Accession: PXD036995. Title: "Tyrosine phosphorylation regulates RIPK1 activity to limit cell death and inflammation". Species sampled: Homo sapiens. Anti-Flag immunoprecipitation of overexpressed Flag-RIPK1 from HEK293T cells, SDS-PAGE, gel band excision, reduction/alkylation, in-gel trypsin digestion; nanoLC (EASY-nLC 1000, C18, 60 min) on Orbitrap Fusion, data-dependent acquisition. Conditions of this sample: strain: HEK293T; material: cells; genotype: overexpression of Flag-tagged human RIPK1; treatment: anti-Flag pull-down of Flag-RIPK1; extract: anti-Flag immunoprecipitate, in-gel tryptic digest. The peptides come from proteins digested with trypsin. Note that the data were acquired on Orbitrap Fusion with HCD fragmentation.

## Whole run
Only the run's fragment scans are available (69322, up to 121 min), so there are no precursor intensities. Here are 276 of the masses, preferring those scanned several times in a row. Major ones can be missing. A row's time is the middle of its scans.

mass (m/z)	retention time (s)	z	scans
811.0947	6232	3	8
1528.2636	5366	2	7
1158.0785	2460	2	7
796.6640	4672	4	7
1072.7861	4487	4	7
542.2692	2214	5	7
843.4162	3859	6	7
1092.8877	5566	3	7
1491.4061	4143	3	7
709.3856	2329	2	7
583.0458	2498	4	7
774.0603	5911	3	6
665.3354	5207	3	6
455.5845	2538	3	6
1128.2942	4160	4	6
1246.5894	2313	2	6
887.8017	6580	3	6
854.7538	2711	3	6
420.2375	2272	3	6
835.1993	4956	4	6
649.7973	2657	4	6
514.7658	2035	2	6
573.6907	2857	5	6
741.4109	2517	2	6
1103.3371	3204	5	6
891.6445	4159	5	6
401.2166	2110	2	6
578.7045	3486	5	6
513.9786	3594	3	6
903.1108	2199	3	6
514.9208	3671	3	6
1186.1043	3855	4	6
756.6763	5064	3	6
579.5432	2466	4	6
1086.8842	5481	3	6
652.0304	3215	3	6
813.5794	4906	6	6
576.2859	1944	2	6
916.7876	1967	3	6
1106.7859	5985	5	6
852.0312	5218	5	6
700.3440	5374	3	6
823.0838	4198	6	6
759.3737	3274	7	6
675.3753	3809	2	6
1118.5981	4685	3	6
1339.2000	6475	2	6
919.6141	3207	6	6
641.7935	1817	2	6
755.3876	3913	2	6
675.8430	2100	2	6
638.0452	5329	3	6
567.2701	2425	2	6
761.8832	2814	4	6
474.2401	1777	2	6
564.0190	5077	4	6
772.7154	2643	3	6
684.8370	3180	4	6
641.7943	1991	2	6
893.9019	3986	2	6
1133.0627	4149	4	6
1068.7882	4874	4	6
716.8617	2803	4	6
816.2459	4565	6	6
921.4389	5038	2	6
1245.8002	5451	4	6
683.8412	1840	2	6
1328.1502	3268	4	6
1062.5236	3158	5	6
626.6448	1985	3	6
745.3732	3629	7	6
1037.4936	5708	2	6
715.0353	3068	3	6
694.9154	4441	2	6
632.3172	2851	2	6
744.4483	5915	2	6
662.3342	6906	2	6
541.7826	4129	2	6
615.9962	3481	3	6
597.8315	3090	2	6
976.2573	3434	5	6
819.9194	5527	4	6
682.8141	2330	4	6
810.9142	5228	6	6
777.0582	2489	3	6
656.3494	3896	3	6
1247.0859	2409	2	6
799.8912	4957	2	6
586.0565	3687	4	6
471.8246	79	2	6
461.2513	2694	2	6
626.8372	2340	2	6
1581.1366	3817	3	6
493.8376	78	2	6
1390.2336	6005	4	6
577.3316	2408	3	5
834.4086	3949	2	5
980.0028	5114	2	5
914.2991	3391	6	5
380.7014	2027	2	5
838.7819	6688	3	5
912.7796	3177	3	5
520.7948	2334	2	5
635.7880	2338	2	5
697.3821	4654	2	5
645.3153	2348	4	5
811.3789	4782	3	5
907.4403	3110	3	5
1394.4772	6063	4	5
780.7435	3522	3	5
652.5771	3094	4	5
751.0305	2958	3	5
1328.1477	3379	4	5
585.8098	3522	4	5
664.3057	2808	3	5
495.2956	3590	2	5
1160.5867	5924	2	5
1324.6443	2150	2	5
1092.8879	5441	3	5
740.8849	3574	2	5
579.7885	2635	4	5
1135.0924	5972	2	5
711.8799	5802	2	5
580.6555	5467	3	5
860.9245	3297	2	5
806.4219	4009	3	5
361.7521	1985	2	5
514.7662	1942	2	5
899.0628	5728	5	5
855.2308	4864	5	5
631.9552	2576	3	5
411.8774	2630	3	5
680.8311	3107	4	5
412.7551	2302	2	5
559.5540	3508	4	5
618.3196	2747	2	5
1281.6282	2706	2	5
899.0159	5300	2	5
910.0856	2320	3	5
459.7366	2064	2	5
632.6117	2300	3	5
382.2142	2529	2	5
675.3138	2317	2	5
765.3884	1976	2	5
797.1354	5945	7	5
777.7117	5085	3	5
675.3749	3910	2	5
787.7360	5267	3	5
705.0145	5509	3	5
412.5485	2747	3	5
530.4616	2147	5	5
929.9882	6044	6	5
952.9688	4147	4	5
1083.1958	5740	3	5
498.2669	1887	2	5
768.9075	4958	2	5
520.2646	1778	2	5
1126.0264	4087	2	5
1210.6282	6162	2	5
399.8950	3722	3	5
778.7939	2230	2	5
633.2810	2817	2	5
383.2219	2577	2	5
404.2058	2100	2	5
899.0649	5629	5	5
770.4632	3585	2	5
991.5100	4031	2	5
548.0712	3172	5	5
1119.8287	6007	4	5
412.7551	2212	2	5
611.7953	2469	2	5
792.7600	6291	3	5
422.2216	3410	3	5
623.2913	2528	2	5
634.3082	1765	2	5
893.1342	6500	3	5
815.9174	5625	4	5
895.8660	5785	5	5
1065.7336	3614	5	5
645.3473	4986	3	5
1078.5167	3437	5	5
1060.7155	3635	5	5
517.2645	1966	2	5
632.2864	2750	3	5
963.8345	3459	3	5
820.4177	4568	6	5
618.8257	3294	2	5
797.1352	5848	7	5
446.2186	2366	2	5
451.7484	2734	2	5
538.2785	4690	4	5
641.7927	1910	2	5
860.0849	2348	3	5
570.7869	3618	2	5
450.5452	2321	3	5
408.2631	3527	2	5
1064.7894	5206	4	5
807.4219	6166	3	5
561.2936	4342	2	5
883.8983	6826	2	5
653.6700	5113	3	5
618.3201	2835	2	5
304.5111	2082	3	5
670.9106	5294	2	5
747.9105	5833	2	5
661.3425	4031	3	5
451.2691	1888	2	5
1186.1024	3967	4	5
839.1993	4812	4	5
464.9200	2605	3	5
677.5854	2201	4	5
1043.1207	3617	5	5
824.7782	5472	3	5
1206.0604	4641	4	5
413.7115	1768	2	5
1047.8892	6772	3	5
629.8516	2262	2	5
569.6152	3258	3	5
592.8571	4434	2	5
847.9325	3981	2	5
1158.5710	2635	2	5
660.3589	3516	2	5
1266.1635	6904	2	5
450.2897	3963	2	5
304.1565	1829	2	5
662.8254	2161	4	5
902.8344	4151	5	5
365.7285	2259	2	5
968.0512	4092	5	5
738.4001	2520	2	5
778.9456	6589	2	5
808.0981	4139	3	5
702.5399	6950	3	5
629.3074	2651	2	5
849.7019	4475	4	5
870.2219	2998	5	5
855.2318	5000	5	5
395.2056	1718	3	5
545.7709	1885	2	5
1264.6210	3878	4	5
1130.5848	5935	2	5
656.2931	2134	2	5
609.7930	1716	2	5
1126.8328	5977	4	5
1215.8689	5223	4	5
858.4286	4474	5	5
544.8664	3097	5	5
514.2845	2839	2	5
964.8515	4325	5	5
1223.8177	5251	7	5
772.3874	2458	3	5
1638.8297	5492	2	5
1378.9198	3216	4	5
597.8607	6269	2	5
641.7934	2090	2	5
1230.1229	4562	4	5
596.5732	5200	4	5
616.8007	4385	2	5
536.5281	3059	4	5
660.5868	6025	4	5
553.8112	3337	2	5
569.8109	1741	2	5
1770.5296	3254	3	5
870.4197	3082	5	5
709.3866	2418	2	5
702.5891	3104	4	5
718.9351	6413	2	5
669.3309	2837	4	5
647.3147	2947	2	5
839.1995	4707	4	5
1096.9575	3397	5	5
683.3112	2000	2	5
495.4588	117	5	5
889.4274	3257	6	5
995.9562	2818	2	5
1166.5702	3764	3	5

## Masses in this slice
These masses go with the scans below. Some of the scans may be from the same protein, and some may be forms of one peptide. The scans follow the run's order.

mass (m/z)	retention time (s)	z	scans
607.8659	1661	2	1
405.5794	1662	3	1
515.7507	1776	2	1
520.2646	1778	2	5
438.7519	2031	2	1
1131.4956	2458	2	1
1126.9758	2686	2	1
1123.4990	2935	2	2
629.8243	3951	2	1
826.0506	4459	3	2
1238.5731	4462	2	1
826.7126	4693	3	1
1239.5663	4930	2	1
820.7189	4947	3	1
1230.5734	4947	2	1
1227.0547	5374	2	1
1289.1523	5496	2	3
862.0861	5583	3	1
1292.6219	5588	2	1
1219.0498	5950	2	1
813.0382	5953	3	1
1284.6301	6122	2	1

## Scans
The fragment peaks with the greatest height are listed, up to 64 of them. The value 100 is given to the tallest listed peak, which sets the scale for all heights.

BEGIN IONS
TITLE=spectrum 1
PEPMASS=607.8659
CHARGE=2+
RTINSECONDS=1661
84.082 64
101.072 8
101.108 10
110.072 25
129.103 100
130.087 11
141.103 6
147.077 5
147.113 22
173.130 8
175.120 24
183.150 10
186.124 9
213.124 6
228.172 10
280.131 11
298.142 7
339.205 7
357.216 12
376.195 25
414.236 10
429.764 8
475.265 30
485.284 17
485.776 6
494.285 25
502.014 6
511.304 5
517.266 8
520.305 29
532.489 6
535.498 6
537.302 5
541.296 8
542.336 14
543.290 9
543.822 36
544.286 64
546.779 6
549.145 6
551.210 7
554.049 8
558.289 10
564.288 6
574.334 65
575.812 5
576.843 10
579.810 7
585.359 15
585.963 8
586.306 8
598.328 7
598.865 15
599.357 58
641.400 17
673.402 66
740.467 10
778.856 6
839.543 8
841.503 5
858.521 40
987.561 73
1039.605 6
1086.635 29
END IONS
Peak assignments: y8 987.561; y6 673.402; y5 574.334; Imm-K-NH3 84.082; p-NH3^2+ 599.357; y7 858.521; y9^2+ 543.822; y4 475.265; y9 1086.635; y3 376.195; y8^2+ 494.285; y1 175.120; b5 641.400; y8-H2O^2+ 485.284; p-H2O^2+ 598.865; b4 542.336; b3 357.216; a1 101.108; int VEK[Carbamidomethyl] 414.236; b6 740.467; b2 228.172; b7 839.543; y7^2+ 429.764; b3-H2O 339.205; y8-NH3^2+ 485.776; y7-NH3 841.503
Leading candidate: KVEK[Carbamidomethyl]VVVSNR
How sure: 0.75
Alternatives: none
Source protein: Heat shock protein HSP 90-alpha (HSP90AA1, P07900), if the peptide is right

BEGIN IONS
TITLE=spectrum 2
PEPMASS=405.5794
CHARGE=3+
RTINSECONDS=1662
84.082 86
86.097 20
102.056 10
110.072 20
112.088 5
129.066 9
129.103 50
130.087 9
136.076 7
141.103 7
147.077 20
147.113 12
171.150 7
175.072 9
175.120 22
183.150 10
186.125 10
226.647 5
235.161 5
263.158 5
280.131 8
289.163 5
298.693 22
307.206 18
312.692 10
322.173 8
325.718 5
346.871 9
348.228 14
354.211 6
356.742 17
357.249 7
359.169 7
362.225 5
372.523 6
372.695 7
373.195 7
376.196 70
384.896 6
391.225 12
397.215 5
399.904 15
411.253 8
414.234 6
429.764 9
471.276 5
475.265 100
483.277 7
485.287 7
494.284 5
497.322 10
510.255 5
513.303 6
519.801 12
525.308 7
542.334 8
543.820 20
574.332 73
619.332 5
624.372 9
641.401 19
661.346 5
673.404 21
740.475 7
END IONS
Peak assignments: y4 475.265; Imm-K-NH3 84.082; y5 574.332; y3 376.196; y1 175.120; y6 673.404; y9^2+ 543.820; b5 641.401; p-NH3^3+ 399.904; Imm-E 102.056; b5-NH3^2+ 312.692; b5-NH3 624.372; y7^2+ 429.764; b4 542.334; b4-NH3 525.308; y3-NH3 359.169; b6 740.475; int VEK[Carbamidomethyl] 414.234; int VEK[Carbamidomethyl]V 513.303; b4-NH3^2+ 263.158; Imm-R-NH3 112.088; y8^2+ 494.284; y2 289.163; b6-NH3^2+ 362.225
Leading candidate: KVEK[Carbamidomethyl]VVVSNR
How sure: 0.60
Alternatives: KVE[Carbamidomethyl]KVVVSNR - 0.15
Source protein: Heat shock protein HSP 90-alpha (HSP90AA1, P07900), if the peptide is right

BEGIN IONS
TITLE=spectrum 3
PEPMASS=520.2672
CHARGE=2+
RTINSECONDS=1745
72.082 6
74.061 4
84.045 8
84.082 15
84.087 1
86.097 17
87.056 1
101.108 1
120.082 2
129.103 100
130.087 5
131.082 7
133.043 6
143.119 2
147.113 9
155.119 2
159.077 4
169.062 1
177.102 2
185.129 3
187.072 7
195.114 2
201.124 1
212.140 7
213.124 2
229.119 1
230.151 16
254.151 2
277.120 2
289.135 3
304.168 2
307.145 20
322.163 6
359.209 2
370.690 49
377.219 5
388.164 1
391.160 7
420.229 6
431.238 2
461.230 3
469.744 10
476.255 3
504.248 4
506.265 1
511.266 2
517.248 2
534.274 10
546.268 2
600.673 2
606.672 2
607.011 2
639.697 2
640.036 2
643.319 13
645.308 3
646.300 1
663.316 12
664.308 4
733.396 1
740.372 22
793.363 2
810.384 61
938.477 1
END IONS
Peak assignments: y1-H2O 129.103; y6 810.384; y2 307.145; Imm-L/I 86.097; b2 230.151; Imm-K-NH3 84.082; y5 663.316; y7^2+ 469.744; y4 534.274; y1 147.113; Imm-E-H2O 84.045; b2-H2O 212.140; int FEN 391.160; Imm-C(cam) 133.043; y3 420.229; y1-NH3 130.087; b3 377.219; int FENL 504.248; a1 74.061; y7-NH3^2+ 461.230; y2-H2O 289.135; y5-H2O 645.308; p-H2O^2+ 511.266; b2-NH3 213.124; y6-NH3 793.363; int FE 277.120; Imm-F 120.082; b3-H2O 359.209; y4-NH3 517.248; b6 733.396; int NLC[Carbamidomethyl] 388.164; Imm-N 87.056; Imm-K 101.108; b4 506.265; y7 938.477
Leading candidate: TKFENLC[Carbamidomethyl]K
How sure: 0.99
Alternatives: none
Source protein: Heat shock protein HSP 90-alpha (HSP90AA1, P07900) (or a close relative)

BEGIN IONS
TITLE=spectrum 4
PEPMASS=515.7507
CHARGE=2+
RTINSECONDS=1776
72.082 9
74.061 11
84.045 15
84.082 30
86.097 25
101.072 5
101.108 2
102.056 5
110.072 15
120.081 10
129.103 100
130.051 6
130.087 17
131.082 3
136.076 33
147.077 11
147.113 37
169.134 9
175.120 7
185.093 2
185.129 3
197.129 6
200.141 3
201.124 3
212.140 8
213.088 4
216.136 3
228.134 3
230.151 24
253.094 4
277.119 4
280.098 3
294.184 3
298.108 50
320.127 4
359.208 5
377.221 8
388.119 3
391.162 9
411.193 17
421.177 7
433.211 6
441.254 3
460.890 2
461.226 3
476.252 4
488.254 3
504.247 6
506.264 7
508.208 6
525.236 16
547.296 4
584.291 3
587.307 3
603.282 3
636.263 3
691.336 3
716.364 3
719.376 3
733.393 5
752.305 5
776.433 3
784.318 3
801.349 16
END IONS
Relative to scan 3, this peptide measures about 9.03 Da lighter. The peaks in common include scan 3's b2, b3, b4, b6 and y1. Moved by the same mass: that scan's y2 to 298.108, y3 to 411.193, y4 to 525.236, y6 to 801.349.
Peak assignments: y1-H2O 129.103; y2 298.108; y1 147.113; Imm-K-NH3 84.082; Imm-L/I 86.097; b2 230.151; y3 411.193; y1-NH3 130.087; y6 801.349; y4 525.236; Imm-E-H2O 84.045; a1 74.061; Imm-F 120.081; int FEN 391.162; b2-H2O 212.140; b3 377.221; b4 506.264; int FENL 504.247; y4-NH3 508.208; Imm-E 102.056; b6 733.393; b3-H2O 359.208; int FE 277.119; y6-NH3 784.318; y2-H2O 280.098; y5-H2O 636.263; b6-NH3 716.364; b4-H2O 488.254; b5-NH3 603.282; int NL-CO 200.141; int NL 228.134; Imm-K 101.108
Leading candidate: TKFENLC[Trioxidation]K
How sure: 0.90
Alternatives: none
Source protein: Heat shock protein HSP 90-alpha (HSP90AA1, P07900) (or a close relative)

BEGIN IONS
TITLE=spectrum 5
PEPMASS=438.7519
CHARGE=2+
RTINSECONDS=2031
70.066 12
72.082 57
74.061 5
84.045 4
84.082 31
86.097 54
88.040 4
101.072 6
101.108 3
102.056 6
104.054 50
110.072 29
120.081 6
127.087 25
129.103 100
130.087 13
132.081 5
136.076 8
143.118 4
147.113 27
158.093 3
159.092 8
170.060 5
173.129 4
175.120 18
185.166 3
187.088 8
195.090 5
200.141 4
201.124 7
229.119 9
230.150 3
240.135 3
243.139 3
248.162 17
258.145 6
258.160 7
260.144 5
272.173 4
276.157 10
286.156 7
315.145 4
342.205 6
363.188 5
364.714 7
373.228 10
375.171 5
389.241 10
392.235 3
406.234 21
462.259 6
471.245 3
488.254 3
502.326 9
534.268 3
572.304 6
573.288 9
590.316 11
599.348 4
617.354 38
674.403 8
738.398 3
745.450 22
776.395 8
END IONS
Peak assignments: y1-H2O 129.103; Imm-L/I 86.097; Imm-M 104.054; y5 617.354; Imm-K-NH3 84.082; y1 147.113; y6 745.450; y1-NH3 130.087; y3 389.241; y2 276.157; y6^2+ 373.228; y4 502.326; y6-NH3^2+ 364.714; Imm-E 102.056; int DIL 342.205; y2-H2O 258.145; b3 375.171; b2 260.144; Imm-D 88.040; Imm-E-H2O 84.045; y5-H2O 599.348; b4 488.254; int DILE 471.245; Imm-K 101.108
Leading candidate: MKDILEK
How sure: 0.99
Alternatives: none
Source protein: Heat shock protein HSP 90-alpha (HSP90AA1, P07900)

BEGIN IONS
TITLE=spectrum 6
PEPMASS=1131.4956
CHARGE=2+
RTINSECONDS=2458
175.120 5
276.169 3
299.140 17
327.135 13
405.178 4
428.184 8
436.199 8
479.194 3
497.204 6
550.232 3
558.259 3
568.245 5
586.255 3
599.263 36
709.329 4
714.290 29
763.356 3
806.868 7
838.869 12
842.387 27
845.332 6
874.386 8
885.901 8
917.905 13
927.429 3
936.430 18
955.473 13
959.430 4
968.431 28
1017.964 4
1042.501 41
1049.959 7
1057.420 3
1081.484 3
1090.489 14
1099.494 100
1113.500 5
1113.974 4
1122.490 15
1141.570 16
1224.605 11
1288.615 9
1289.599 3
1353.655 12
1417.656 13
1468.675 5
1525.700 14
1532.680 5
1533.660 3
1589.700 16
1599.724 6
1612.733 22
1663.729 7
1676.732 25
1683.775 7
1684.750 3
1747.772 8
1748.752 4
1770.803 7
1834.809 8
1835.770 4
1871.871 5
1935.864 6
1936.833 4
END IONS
Peak assignments: p-CH4SO^2+ 1099.494; y8 1042.501; y4 599.263; y5 714.290; y17^2+ 968.431; y6 842.387; y14 1676.732; y14-CH4SO 1612.733; y17-CH4SO^2+ 936.430; a2 299.140; y9 1141.570; y13 1589.700; p-H2O^2+ 1122.490; y13-CH4SO 1525.700; b2 327.135; y11 1417.656; y16^2+ 917.905; y7 955.473; y11-CH4SO 1353.655; y14^2+ 838.869; y10-CH4SO 1224.605; y10 1288.615; y16-CH4SO^2+ 885.901; y3 436.199; y15 1747.772; y15^2+ 874.386; y16 1834.809; b3 428.184; y15-CH4SO 1683.775; y16-CH4SO 1770.803; y14-CH4SO^2+ 806.868; y18^2+ 1049.959; b15 1663.729; y17 1935.864; b15-CH4SO 1599.724; b4-H2O 497.204; b8 845.332; y1 175.120; y12 1532.680; y12-CH4SO 1468.675; b5-H2O 568.245; y11^2+ 709.329; y17-H2O^2+ 959.430; y18-CH4SO^2+ 1017.964; a5 558.259; b5 586.255; y2 276.169; b10-CH4SO 1057.420
Leading candidate: YYTSASGDEM[Oxidation]VSLKDYC[Carbamidomethyl]TR
How sure: 0.99
Alternatives: none
Source protein: Heat shock protein HSP 90-alpha (HSP90AA1, P07900)

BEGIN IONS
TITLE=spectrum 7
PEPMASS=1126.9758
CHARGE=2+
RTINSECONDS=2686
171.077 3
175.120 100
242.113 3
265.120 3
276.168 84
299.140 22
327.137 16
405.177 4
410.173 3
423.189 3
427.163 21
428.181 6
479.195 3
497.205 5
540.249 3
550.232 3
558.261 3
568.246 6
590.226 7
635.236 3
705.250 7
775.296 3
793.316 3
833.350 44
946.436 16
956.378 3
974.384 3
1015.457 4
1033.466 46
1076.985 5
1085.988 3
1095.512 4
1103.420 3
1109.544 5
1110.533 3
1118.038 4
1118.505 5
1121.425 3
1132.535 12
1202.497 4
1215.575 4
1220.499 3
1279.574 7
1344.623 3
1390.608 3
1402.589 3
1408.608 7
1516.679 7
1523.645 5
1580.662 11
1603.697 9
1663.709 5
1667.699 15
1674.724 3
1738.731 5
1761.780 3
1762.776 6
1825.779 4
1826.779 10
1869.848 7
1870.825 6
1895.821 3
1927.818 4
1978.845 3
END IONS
Against scan 6, this peptide measures about 9.04 Da lighter. Shared peaks include that scan's b2, b3, b15, y1 and y2. Shifted by that mass: scan 6's y3 to 427.163, y4 to 590.226, y5 to 705.250, y6 to 833.350, y7 to 946.436.
Peak assignments: y1 175.120; y2 276.168; y8 1033.466; y6 833.350; a2 299.140; y3 427.163; y7 946.436; b2 327.137; y14 1667.699; y9 1132.535; y13 1580.662; b16 1826.779; y14-CH4SO 1603.697; y10 1279.574; y11 1408.608; y4 590.226; y5 705.250; b3 428.181; b5-H2O 568.246; b15 1663.709; y15 1738.731; y12 1523.645; b4-H2O 497.205; y16 1825.779; y10-CH4SO 1215.575; y8-H2O 1015.457; y11-CH4SO 1344.623; b10 1121.425; b3-H2O 410.173; y9-NH3^2+ 558.261; b11 1220.499; y11-H2O 1390.608; b9 974.384; b9-H2O 956.378; int YTSA 423.189; b13-H2O 1402.589; int YT 265.120
Leading candidate: YYTSASGDEM[Oxidation]VSLKDYC[Trioxidation]TR
How sure: 0.90
Alternatives: none
Source protein: Heat shock protein HSP 90-alpha (HSP90AA1, P07900)

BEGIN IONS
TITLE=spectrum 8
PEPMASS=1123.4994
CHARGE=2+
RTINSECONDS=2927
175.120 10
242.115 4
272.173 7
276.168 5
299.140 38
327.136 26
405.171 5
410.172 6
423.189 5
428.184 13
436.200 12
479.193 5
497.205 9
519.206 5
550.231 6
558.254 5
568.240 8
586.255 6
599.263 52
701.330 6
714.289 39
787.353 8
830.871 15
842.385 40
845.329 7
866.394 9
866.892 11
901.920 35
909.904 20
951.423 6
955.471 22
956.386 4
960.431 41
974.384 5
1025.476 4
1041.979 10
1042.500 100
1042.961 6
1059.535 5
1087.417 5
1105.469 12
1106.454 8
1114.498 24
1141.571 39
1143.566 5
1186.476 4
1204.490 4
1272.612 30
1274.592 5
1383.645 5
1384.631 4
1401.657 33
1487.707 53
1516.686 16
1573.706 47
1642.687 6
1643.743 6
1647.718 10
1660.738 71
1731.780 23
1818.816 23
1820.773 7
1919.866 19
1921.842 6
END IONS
Relative to scan 6, the neutral mass is about 15.99 Da lighter. The peaks in common include scan 6's y2, y3, y4, y5, y6, y7, y8 and y9. Moved by the same mass, divided by the ion's charge: that scan's b15 to 1647.718, y10 to 1272.612, y11 to 1401.657, y11^2+ to 701.330, y12 to 1516.686.
Peak assignments: y8 1042.500; y14 1660.738; y4 599.263; y13 1573.706; y17^2+ 960.431; y6 842.385; y9 1141.571; y5 714.289; a2 299.140; y11 1401.657; y10 1272.612; b2 327.136; p-H2O^2+ 1114.498; y16 1818.816; y15 1731.780; y7 955.471; y16^2+ 909.904; y17 1919.866; y12 1516.686; y14^2+ 830.871; b3 428.184; y3 436.200; y15^2+ isotope 866.892; y1 175.120; b15 1647.718; y15^2+ 866.394; b4-H2O 497.205; b5-H2O 568.240; y13^2+ 787.353; b8 845.329; y17-H2O^2+ 951.423; b5 586.255; y11^2+ 701.330; b3-H2O 410.172; b9 974.384; y11-H2O 1383.645; b10-H2O 1087.417; int YTSA 423.189; y2 276.168; b11 1204.490; y8-NH3 1025.476; b11-H2O 1186.476; y11-NH3 1384.631
Leading candidate: YYTSASGDEMVSLKDYC[Carbamidomethyl]TR
How sure: 0.99
Alternatives: none
Source protein: Heat shock protein HSP 90-alpha (HSP90AA1, P07900)

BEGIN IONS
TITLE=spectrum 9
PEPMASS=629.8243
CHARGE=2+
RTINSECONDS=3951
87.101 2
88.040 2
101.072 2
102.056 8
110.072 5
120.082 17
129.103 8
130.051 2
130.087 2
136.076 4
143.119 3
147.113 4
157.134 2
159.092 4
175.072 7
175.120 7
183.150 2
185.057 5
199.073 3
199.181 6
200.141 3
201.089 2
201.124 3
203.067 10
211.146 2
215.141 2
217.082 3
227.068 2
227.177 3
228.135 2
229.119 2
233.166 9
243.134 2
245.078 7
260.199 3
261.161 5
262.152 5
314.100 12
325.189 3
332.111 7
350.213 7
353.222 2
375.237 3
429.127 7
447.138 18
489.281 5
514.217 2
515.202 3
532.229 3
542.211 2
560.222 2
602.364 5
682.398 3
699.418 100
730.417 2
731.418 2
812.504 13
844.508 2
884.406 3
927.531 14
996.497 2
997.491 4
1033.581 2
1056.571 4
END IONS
Peak assignments: y6 699.418; b4 447.138; y8 927.531; y7 812.504; b3-H2O 314.100; b2 203.067; Imm-E 102.056; b3 332.111; int ED 245.078; y1 175.120; b4-H2O 429.127; a2 175.072; y6^2+ 350.213; y4 489.281; y5 602.364; y2 262.152; b2-H2O 185.057; y9 1056.571; b9 997.491; y3 375.237; a5 532.229; b8 884.406; int IS 201.124; y6-NH3 682.398; int PLN 325.189; int SE 217.082; int SE-H2O 199.073; int LN-CO 200.141; int ED-H2O 227.068; int DL 229.119; b5-H2O 542.211; b5 560.222; int LP 211.146; int LN 228.135; int LP-CO 183.150; a1 88.040
Leading candidate: DSEDLPLNISR
How sure: 0.85
Alternatives: DSEDIPLNLSR - 0.10
Source protein: Heat shock protein HSP 90-alpha (HSP90AA1, P07900) (or a close relative)

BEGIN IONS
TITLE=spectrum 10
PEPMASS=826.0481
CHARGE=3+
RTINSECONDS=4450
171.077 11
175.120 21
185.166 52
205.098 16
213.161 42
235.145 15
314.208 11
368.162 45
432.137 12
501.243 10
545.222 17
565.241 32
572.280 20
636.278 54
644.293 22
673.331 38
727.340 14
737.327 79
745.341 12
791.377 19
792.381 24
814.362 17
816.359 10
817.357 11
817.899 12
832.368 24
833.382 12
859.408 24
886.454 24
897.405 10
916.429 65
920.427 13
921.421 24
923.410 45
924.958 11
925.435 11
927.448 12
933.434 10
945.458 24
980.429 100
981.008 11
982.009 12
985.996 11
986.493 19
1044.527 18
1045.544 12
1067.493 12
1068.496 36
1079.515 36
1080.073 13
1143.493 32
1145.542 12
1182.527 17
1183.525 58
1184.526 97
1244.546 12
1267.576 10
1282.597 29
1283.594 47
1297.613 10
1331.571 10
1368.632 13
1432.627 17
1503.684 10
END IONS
Peak assignments: y8 980.429; y6 737.327; y8-CH4SO 916.429; y5 636.278; a2 185.166; y7 923.410; b2 213.161; y6-CH4SO 673.331; y4 565.241; y9 1143.493; b7 832.368; y7-CH4SO 859.408; b8 945.458; int PC[Carbamidomethyl]C[Propionamide]IV 644.293; y1 175.120; y5-CH4SO 572.280; b9 1044.527; y12 1432.627; int PC[Carbamidomethyl]C[Propionamide]I 545.222; b7-H2O 814.362; b8-H2O 927.448; int PC[Carbamidomethyl]C[Propionamide]IVT 745.341; int PC[Carbamidomethyl]C[Propionamide] 432.137; y10 1244.546; b3 314.208; y11-CH4SO 1267.576; y4-CH4SO 501.243; y11 1331.571
Leading candidate: LVTSPC[Carbamidomethyl]C[Propionamide]IVTSTYGWTANM[Oxidation]ER
How sure: 0.70
Alternatives: none
Source protein: Heat shock protein HSP 90-alpha (HSP90AA1, P07900), if the peptide is right

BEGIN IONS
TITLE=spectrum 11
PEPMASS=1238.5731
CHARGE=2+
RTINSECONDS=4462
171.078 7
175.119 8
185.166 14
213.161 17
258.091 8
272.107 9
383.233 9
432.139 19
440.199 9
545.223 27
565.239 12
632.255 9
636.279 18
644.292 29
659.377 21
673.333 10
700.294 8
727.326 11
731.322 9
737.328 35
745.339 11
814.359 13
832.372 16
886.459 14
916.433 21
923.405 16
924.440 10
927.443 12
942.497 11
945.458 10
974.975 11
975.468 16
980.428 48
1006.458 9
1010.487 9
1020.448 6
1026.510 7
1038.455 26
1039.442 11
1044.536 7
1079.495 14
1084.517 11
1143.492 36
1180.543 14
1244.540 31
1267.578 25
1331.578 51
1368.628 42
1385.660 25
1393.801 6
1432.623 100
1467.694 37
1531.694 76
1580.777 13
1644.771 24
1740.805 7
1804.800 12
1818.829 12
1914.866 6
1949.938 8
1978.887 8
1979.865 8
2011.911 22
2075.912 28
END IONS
Peak assignments: y12 1432.623; y13 1531.694; y11 1331.578; y8 980.428; y12-CH4SO 1368.628; y13-CH4SO 1467.694; y9 1143.492; y6 737.328; y10 1244.540; int PC[Propionamide]C[Carbamidomethyl]IV 644.292; y17 2075.912; int PC[Propionamide]C[Carbamidomethyl]I 545.223; y17^2+ 1038.455; y11-CH4SO 1267.578; y14 1644.771; y17-CH4SO 2011.911; y8-CH4SO 916.433; int PC[Propionamide]C[Carbamidomethyl] 432.139; y5 636.279; b2 213.161; b7 832.372; y7 923.405; y9-CH4SO 1079.495; y10-CH4SO 1180.543; a2 185.166; y14-CH4SO 1580.777; b7-H2O 814.359; b8-H2O 927.443; y4 565.239; y15 1804.800; int PC[Propionamide]C[Carbamidomethyl]IVT 745.339; y6-CH4SO 673.333; b8 945.458; y17-CH4SO^2+ 1006.458; int PC[Propionamide] 272.107; b4-H2O 383.233; y1 175.119; y15-CH4SO 1740.805; b9-H2O 1026.510
Leading candidate: LVTSPC[Propionamide]C[Carbamidomethyl]IVTSTYGWTANM[Oxidation]ER
How sure: 0.75
Alternatives: none
Source protein: Heat shock protein HSP 90-alpha (HSP90AA1, P07900), if the peptide is right

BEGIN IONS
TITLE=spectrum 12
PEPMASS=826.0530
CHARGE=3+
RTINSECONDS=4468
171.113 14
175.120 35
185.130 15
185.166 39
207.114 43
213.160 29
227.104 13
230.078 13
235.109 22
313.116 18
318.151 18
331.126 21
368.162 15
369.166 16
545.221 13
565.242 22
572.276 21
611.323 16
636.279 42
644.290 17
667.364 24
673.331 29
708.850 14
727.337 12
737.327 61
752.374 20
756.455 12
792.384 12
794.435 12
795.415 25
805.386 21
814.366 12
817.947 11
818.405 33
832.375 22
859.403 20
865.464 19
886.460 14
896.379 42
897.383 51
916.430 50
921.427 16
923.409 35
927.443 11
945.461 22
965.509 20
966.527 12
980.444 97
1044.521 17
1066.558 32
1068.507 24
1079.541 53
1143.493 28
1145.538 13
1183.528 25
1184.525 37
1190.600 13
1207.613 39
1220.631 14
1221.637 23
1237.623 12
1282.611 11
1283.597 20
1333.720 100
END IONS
Peak assignments: y6 737.327; y8-CH4SO 916.430; y5 636.279; a2 185.166; y1 175.120; y7 923.409; b2 213.160; y6-CH4SO 673.331; y9 1143.493; y4 565.242; b8 945.461; b7 832.375; y7-CH4SO 859.403; int PC[Propionamide]C[Carbamidomethyl]IV 644.290; b9 1044.521; y6^2+ 369.166; int PC[Propionamide]C[Carbamidomethyl]I 545.221; b7-H2O 814.366; b8-H2O 927.443
Leading candidate: LVTSPC[Propionamide]C[Carbamidomethyl]IVTSTYGWTANM[Oxidation]ER
How sure: 0.70
Alternatives: none
Source protein: Heat shock protein HSP 90-alpha (HSP90AA1, P07900), if the peptide is right

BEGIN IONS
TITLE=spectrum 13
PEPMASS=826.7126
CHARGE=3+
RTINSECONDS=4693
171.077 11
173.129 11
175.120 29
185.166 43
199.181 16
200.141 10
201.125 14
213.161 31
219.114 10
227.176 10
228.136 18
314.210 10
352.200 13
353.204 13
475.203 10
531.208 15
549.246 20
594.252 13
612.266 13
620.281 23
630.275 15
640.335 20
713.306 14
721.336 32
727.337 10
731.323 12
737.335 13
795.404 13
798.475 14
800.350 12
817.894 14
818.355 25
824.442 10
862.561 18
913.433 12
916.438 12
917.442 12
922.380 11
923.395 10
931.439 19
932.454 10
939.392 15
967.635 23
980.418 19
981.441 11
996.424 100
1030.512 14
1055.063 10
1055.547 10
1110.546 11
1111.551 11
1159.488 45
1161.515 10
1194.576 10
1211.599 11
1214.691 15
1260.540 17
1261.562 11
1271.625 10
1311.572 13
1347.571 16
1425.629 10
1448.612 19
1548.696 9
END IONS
Peak assignments: y8 996.424; y9 1159.488; a2 185.166; y6 721.336; b2 213.161; y1 175.120; b7 818.355; y5 620.281; y4 549.246; b8 931.439; y12 1448.612; y10 1260.540; y11 1347.571; int PC[Carbamidomethyl]C[Carbamidomethyl]I 531.208; int PC[Carbamidomethyl]C[Carbamidomethyl]IV 630.275; y7 939.392; int VT 201.125; b9 1030.512; b8-H2O 913.433; b7-H2O 800.350; int PC[Carbamidomethyl]C[Carbamidomethyl]IVT 731.323; y7-NH3 922.380; int VT-CO 173.129; b3 314.210
Leading candidate: LVTSPC[Carbamidomethyl]C[Carbamidomethyl]IVTSTYGW[Dioxidation]TANMER
How sure: 0.90
Alternatives: none
Source protein: Heat shock protein HSP 90-alpha (HSP90AA1, P07900)

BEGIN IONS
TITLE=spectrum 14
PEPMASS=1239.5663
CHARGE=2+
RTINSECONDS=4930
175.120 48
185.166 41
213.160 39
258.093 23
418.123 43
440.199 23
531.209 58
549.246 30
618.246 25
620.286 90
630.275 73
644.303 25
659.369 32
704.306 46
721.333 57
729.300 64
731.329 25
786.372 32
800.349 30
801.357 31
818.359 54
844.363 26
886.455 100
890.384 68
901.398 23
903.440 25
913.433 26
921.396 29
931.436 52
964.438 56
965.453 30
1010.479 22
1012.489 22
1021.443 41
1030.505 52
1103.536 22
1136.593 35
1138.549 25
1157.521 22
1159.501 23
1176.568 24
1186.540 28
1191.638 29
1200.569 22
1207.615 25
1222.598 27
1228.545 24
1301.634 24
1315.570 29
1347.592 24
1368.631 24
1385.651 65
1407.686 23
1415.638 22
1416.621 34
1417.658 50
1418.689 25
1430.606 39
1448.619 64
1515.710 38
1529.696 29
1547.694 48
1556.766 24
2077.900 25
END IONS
Peak assignments: nothing assigned
Leading candidate: no reliable match

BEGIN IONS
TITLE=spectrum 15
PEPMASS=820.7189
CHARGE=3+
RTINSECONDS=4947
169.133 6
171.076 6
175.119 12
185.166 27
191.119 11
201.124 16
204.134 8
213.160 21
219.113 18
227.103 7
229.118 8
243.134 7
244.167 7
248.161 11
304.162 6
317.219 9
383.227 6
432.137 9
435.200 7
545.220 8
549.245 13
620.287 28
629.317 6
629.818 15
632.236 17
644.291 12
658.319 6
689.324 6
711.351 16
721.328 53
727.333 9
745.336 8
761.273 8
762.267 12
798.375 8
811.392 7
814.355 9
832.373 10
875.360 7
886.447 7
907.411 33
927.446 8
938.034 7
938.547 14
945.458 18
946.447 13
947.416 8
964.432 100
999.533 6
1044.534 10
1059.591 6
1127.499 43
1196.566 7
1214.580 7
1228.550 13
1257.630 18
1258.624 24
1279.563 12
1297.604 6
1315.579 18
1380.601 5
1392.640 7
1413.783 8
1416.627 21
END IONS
Compared with scan 13, the neutral mass is about 17.98 Da lighter. Shared peaks include scan 13's b2, y1, y4, y5 and y6.
Peak assignments: y8 964.432; y6 721.328; y9 1127.499; y7 907.411; y5 620.287; a2 185.166; b2 213.160; y12 1416.627; b8 945.458; y11 1315.579; int VT 201.124; y10 1228.550; y4 549.245; int PC[Carbamidomethyl]C[Propionamide]IV 644.291; y1 175.119; b9 1044.534; b7 832.373; b7-H2O 814.355; int PC[Carbamidomethyl]C[Propionamide] 432.137; int PC[Carbamidomethyl]C[Propionamide]I 545.220; int PC[Carbamidomethyl]C[Propionamide]IVT 745.336; b8-H2O 927.446; y3 435.200; b4-H2O 383.227; b6 658.319; y2 304.162
Leading candidate: LVTSPC[Carbamidomethyl]C[Propionamide]IVTSTYGWTANMER
How sure: 0.90
Alternatives: none
Source protein: Heat shock protein HSP 90-alpha (HSP90AA1, P07900)

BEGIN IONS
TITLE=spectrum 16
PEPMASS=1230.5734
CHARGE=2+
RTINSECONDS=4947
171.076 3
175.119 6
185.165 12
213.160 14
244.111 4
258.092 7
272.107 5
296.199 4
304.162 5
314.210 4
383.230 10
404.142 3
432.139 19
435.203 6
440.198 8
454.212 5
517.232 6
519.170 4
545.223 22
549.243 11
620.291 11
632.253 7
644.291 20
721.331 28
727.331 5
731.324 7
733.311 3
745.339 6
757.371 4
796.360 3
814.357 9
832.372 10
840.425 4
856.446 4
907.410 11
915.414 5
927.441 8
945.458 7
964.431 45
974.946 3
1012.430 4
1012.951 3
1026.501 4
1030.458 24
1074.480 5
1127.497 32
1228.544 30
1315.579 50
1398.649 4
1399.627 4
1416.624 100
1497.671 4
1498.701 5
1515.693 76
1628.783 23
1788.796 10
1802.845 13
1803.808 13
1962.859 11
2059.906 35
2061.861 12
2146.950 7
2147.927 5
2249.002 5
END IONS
The same neutral mass as scan 15, at another charge and at about the same time. Shared peaks include scan 15's y4, y6, y7, y8, y9, y10, y11 and y12.
Peak assignments: y12 1416.624; y13 1515.693; y11 1315.579; y8 964.431; y17 2059.906; y9 1127.497; y10 1228.544; y6 721.331; y17^2+ 1030.458; y14 1628.783; int PC[Carbamidomethyl]C[Propionamide]I 545.223; int PC[Carbamidomethyl]C[Propionamide]IV 644.291; int PC[Carbamidomethyl]C[Propionamide] 432.139; b2 213.160; a2 185.165; y16 1962.859; y4 549.243; y7 907.410; b4-H2O 383.230; b7 832.372; b7-H2O 814.357; b8-H2O 927.441; y18 2146.950; b8 945.458; int PC[Carbamidomethyl] 258.092; y1 175.119; y3 435.203; int PC[Carbamidomethyl]C[Propionamide]IVT 745.339; y2 304.162; b3 314.210; b3-H2O 296.199; y13-H2O 1497.671; int SPC[Carbamidomethyl]C[Propionamide] 519.170
Leading candidate: LVTSPC[Carbamidomethyl]C[Propionamide]IVTSTYGWTANMER
How sure: 0.90
Alternatives: none
Source protein: Heat shock protein HSP 90-alpha (HSP90AA1, P07900)

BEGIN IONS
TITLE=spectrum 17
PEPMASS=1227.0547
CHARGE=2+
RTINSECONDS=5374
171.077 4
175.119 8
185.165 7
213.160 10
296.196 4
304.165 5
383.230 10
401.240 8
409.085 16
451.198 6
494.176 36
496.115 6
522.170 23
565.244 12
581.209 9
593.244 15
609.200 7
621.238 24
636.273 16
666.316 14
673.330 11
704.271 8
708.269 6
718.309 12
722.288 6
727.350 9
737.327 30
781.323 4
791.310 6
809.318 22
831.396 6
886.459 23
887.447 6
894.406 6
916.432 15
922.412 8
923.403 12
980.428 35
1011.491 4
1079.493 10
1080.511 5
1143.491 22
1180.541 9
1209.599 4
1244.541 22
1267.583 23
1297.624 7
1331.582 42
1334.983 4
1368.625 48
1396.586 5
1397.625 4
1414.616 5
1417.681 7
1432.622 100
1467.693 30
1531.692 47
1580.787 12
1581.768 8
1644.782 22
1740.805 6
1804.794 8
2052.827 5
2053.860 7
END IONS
Compared with scan 16, this peptide measures about 7.04 Da lighter. The peaks in common include scan 16's b2, y1 and y2.
Peak assignments: y12 1432.622; y12-CH4SO 1368.625; y13 1531.692; y11 1331.582; y8 980.428; y13-CH4SO 1467.693; y6 737.327; int PC[Trioxidation]C[Carbamidomethyl]IV 621.238; int PC[Trioxidation]C[Carbamidomethyl]I 522.170; y14 1644.782; b7 809.318; y9 1143.491; y10 1244.541; y5 636.273; int PC[Trioxidation]C[Carbamidomethyl] 409.085; y8-CH4SO 916.432; y4 565.244; y7 923.403; y6-CH4SO 673.330; y9-CH4SO 1079.493; b2 213.160; b4-H2O 383.230; y10-CH4SO 1180.541; b4 401.240; b8 922.412; y15 1804.794; y1 175.119; a2 185.165; y3 451.198; y15-CH4SO 1740.805; b7-H2O 791.310; int PC[Trioxidation]C[Carbamidomethyl]IVT 722.288; int SPC[Trioxidation]C[Carbamidomethyl] 496.115; a8 894.406; y12-H2O 1414.616; y2 304.165; b3-H2O 296.196; a7 781.323
Leading candidate: LVTSPC[Trioxidation]C[Carbamidomethyl]IVTSTYGWTANM[Oxidation]ER
How sure: 0.90
Alternatives: none
Source protein: Heat shock protein HSP 90-alpha (HSP90AA1, P07900)

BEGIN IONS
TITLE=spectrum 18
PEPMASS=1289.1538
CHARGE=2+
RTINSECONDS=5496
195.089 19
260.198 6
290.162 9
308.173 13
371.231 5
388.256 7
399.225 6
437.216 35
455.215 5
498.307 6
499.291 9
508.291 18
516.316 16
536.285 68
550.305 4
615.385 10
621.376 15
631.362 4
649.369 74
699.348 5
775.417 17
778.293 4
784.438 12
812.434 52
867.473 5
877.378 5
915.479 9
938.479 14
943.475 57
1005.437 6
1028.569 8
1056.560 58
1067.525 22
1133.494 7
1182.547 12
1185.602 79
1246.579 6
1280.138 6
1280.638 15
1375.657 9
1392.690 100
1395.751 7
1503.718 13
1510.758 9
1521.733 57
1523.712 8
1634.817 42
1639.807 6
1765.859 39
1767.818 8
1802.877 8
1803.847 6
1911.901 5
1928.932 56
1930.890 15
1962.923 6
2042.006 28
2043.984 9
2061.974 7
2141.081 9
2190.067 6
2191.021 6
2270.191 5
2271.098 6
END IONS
Peak assignments: y11 1392.690; b10 1185.602; b6 649.369; b5 536.285; b9 1056.560; b8 943.475; y12 1521.733; y15 1928.932; b7 812.434; y13 1634.817; y14 1765.859; b4 437.216; y16 2042.006; y8 1067.525; b2 195.089; a5 508.291; y6 775.417; y4 516.316; a6 621.376; p-NH3^2+ 1280.638; y7 938.479; b3 308.173; y12-H2O 1503.718; y9 1182.547; a7 784.438; y5 615.385; y11-NH3 1375.657; a8 915.479; b3-H2O 290.162; b13 1510.758; y17 2141.081; y4-NH3 499.291; b15 1802.877; a9 1028.569; b17 2061.974; y3 388.256; b12 1395.751; p-H2O^2+ 1280.138; b14 1639.807; int GLEV 399.225; y2 260.198; b16 1962.923; y4-H2O 498.307; y3-NH3 371.231; int EPID 455.215; y15-NH3 1911.901; b6-H2O 631.362
Leading candidate: HGLEVIYMIEPIDEYC[Carbamidomethyl]VQQLK
How sure: 0.99
Alternatives: none
Source protein: Heat shock protein HSP 90-alpha (HSP90AA1, P07900)

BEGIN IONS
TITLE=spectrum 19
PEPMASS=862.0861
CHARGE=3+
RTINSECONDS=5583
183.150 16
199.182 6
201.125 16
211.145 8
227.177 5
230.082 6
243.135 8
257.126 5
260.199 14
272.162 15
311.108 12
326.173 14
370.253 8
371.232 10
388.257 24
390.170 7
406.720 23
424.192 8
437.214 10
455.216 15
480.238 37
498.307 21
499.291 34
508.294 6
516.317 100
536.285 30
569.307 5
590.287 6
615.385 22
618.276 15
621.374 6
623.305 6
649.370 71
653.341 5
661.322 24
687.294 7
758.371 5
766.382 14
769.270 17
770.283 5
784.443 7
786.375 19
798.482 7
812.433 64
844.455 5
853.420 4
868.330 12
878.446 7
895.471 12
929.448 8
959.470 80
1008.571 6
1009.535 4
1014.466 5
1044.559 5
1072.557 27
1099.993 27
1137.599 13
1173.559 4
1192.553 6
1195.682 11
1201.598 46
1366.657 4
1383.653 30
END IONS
Against scan 18, the neutral mass is about 6.94 Da heavier. The peaks in common include scan 18's b4, b5, b6, b7, y2, y3, y4 and y5.
Peak assignments: y4 516.317; b8 959.470; b6 649.370; b7 812.433; b10 1201.598; b8^2+ 480.238; y4-NH3 499.291; y11 1383.653; b5 536.285; b9 1072.557; y3 388.257; b7^2+ 406.720; y5 615.385; y4-H2O 498.307; int PIDEYC[Trioxidation] 769.270; int PI-CO 183.150; int PIDEY 618.276; int EPID 455.216; int PID 326.173; y2 260.199; y6 766.382; b10-CH4SO 1137.599; b8-CH4SO 895.471; int YM[Oxidation] 311.108; y3-NH3 371.232; b4 437.214; int PI 211.145; int LE 243.135; y7 929.448; int IYM[Oxidation] 424.192; int M[Oxidation]IE 390.170; a7 784.443; a6 621.374; a5 508.294; int QQ 257.126; a9 1044.559
Leading candidate: HGLEVIYM[Oxidation]IEPIDEYC[Trioxidation]VQQLK
How sure: 0.90
Alternatives: none
Source protein: Heat shock protein HSP 90-alpha (HSP90AA1, P07900)

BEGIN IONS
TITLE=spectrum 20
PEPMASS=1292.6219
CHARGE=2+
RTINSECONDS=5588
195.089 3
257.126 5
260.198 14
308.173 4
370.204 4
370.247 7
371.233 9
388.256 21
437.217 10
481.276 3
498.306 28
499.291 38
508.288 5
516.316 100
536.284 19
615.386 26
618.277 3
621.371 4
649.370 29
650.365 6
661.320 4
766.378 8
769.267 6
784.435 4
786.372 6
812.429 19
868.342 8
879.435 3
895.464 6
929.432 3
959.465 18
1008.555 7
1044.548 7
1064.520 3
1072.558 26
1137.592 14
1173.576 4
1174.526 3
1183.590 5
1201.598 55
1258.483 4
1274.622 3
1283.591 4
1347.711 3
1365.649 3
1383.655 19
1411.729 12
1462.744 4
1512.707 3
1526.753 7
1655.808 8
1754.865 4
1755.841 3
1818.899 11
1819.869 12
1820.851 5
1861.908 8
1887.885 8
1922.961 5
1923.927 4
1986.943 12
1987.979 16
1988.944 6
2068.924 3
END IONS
Same neutral mass as scan 19, in a different charge state and at about the same time. Recurring here: that scan's b10, y2, y3, y4, y5, y6, y7 and y11.
Peak assignments: y4 516.316; b10 1201.598; y4-NH3 499.291; b6 649.370; y4-H2O 498.306; y5 615.386; b9 1072.558; y3 388.256; b7 812.429; b5 536.284; y11 1383.655; b8 959.465; y2 260.198; b10-CH4SO 1137.592; b12 1411.729; b4 437.217; y3-NH3 371.233; y6 766.378; b14 1655.808; b13 1526.753; b9-CH4SO 1008.555; y3-H2O 370.247; b10-H2O 1183.590; a5 508.288; int QQ 257.126; a6 621.371; b15-CH4SO 1754.865; a7 784.435; b3 308.173; int PIDEY 618.277; y7 929.432; b17 2068.924; y12 1512.707; b2 195.089; y11-H2O 1365.649
Leading candidate: HGLEVIYM[Oxidation]IEPIDEYC[Trioxidation]VQQLK
How sure: 0.90
Alternatives: none
Source protein: Heat shock protein HSP 90-alpha (HSP90AA1, P07900)

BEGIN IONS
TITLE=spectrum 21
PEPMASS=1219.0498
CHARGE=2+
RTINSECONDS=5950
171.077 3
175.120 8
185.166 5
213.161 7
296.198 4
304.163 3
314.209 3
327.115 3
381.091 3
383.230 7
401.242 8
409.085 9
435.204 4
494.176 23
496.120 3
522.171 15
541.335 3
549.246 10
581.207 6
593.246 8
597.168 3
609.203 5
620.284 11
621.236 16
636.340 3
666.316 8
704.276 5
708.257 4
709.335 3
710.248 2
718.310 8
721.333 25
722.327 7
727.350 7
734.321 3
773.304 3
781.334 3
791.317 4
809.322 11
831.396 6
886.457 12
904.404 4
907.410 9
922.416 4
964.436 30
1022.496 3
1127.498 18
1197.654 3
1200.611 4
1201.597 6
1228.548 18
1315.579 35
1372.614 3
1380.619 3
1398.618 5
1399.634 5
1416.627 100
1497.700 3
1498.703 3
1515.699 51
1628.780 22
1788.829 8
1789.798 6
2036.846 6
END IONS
Against scan 17, this peptide measures about 16.01 Da lighter. The peaks in common include scan 17's b2, b4, b7, y1 and y2. Moved by the same mass: that scan's y4 to 549.246, y6 to 721.333, y7 to 907.410, y8 to 964.436, y9 to 1127.498.
Peak assignments: y12 1416.627; y13 1515.699; y11 1315.579; y8 964.436; y6 721.333; y14 1628.780; y10 1228.548; y9 1127.498; int PC[Trioxidation]C[Carbamidomethyl]IV 621.236; int PC[Trioxidation]C[Carbamidomethyl]I 522.171; y5 620.284; b7 809.322; y4 549.246; int PC[Trioxidation]C[Carbamidomethyl] 409.085; y7 907.410; b4 401.242; y1 175.120; b2 213.161; b4-H2O 383.230; y17 2036.846; a2 185.166; y12-H2O isotope 1399.634; y12-H2O 1398.618; b3-H2O 296.198; b7-H2O 791.317; y3 435.204; y2 304.163; int SPC[Trioxidation]C[Carbamidomethyl] 496.120; b3 314.209
Leading candidate: LVTSPC[Trioxidation]C[Carbamidomethyl]IVTSTYGWTANMER
How sure: 0.90
Alternatives: none
Source protein: Heat shock protein HSP 90-alpha (HSP90AA1, P07900)

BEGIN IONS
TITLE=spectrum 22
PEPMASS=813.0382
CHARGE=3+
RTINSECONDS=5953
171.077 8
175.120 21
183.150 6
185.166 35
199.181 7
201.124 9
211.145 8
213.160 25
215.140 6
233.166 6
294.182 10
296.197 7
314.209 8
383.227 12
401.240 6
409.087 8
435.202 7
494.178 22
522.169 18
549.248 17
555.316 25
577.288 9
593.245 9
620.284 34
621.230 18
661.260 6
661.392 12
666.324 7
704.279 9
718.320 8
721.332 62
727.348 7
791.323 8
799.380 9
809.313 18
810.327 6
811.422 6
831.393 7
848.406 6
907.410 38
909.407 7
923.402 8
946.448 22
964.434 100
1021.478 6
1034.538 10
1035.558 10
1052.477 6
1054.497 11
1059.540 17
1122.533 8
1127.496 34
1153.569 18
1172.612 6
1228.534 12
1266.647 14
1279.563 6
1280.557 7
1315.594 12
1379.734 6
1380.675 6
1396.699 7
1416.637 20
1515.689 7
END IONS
The same neutral mass as scan 21, in a different charge state and at about the same time. The peaks in common include scan 21's y6, y7, y8, y9, y10, y11, y12 and y13.
Peak assignments: y8 964.434; y6 721.332; y7 907.410; a2 185.166; y5 620.284; y9 1127.496; b2 213.160; y1 175.120; y12 1416.637; b7 809.313; int PC[Trioxidation]C[Carbamidomethyl]I 522.169; y4 549.248; b4-H2O 383.227; y10 1228.534; y11 1315.594; int VT 201.124; b3 314.209; b10 1122.533; int PC[Trioxidation]C[Carbamidomethyl] 409.087; b3-H2O 296.197; y13 1515.689; y3 435.202; b4 401.240; b9 1021.478
Leading candidate: LVTSPC[Trioxidation]C[Carbamidomethyl]IVTSTYGWTANMER
How sure: 0.85
Alternatives: none
Source protein: Heat shock protein HSP 90-alpha (HSP90AA1, P07900)

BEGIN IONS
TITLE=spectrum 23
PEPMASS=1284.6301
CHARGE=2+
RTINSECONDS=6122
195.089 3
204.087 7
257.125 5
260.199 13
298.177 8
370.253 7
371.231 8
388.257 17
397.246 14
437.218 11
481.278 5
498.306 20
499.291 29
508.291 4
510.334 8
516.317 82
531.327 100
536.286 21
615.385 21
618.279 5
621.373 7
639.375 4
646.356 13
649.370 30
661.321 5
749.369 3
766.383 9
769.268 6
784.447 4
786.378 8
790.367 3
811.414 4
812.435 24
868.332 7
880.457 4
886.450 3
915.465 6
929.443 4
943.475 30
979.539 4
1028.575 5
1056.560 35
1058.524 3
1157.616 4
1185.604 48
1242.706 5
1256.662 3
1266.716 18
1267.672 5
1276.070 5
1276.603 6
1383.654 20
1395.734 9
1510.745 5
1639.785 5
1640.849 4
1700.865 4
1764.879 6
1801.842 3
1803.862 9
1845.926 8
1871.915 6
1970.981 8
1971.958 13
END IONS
Compared with scan 18, this peptide measures about 9.05 Da lighter. The peaks in common include scan 18's b8, b9, b10, b12, y2, y3, y4 and y5. Shifted by that mass: scan 18's y6 to 766.383, y7 to 929.443, y11 to 1383.654.
Peak assignments: y4 516.317; b10 1185.604; b9 1056.560; b8 943.475; b6 649.370; y4-NH3 499.291; b7 812.435; b5 536.286; y5 615.385; y11 1383.654; y4-H2O 498.306; y3 388.257; y2 260.199; b4 437.218; y6 766.383; b12 1395.734; y3-NH3 371.231; a6 621.373; int QQ 257.125; int PIDEY 618.279; a10 1157.616; a5 508.291; y7 929.443; b2 195.089
Leading candidate: HGLEVIYMIEPIDEYC[Trioxidation]VQQLK
How sure: 0.90
Alternatives: none
Source protein: Heat shock protein HSP 90-alpha (HSP90AA1, P07900)

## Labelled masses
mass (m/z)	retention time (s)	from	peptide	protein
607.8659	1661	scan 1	KVEK[Carbamidomethyl]VVVSNR (uncertain)	HSP90AA1, if the peptide is right
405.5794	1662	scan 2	KVEK[Carbamidomethyl]VVVSNR (uncertain)	HSP90AA1, if the peptide is right
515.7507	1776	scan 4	TKFENLC[Trioxidation]K	HSP90AA1 (or a close relative)
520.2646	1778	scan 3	TKFENLC[Carbamidomethyl]K	HSP90AA1 (or a close relative)
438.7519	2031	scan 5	MKDILEK	HSP90AA1
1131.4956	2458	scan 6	YYTSASGDEM[Oxidation]VSLKDYC[Carbamidomethyl]TR	HSP90AA1
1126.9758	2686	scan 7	YYTSASGDEM[Oxidation]VSLKDYC[Trioxidation]TR	HSP90AA1
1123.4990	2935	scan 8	YYTSASGDEMVSLKDYC[Carbamidomethyl]TR	HSP90AA1
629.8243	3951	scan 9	DSEDLPLNISR	HSP90AA1 (or a close relative)
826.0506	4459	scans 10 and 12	LVTSPC[Carbamidomethyl]C[Propionamide]IVTSTYGWTANM[Oxidation]ER (uncertain)	HSP90AA1, if the peptide is right
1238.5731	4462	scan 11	LVTSPC[Propionamide]C[Carbamidomethyl]IVTSTYGWTANM[Oxidation]ER (uncertain)	HSP90AA1, if the peptide is right
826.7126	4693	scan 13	LVTSPC[Carbamidomethyl]C[Carbamidomethyl]IVTSTYGW[Dioxidation]TANMER	HSP90AA1
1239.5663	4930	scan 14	no label	-
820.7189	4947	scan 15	LVTSPC[Carbamidomethyl]C[Propionamide]IVTSTYGWTANMER	HSP90AA1
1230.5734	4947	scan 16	LVTSPC[Carbamidomethyl]C[Propionamide]IVTSTYGWTANMER	HSP90AA1
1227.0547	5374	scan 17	LVTSPC[Trioxidation]C[Carbamidomethyl]IVTSTYGWTANM[Oxidation]ER	HSP90AA1
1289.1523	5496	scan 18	HGLEVIYMIEPIDEYC[Carbamidomethyl]VQQLK	HSP90AA1
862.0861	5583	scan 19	HGLEVIYM[Oxidation]IEPIDEYC[Trioxidation]VQQLK	HSP90AA1
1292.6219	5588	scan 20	HGLEVIYM[Oxidation]IEPIDEYC[Trioxidation]VQQLK	HSP90AA1
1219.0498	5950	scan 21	LVTSPC[Trioxidation]C[Carbamidomethyl]IVTSTYGWTANMER	HSP90AA1
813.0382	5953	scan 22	LVTSPC[Trioxidation]C[Carbamidomethyl]IVTSTYGWTANMER	HSP90AA1
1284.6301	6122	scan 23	HGLEVIYMIEPIDEYC[Trioxidation]VQQLK	HSP90AA1

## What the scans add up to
- Scans 3, 4, 5, 6, 7, 8, 9, 13, 15, 16, 17, 18, 19, 20, 21, 22 and 23: 6 peptides of Heat shock protein HSP 90-alpha (HSP90AA1, P07900). These scans cover residues 390-400, 465-483, 514-534, 566-573, 575-581 and 592-612 of its 732 residues. 2 of the peptides could also come from a close relative. Scans 1, 2, 10, 11 and 12 may belong here too.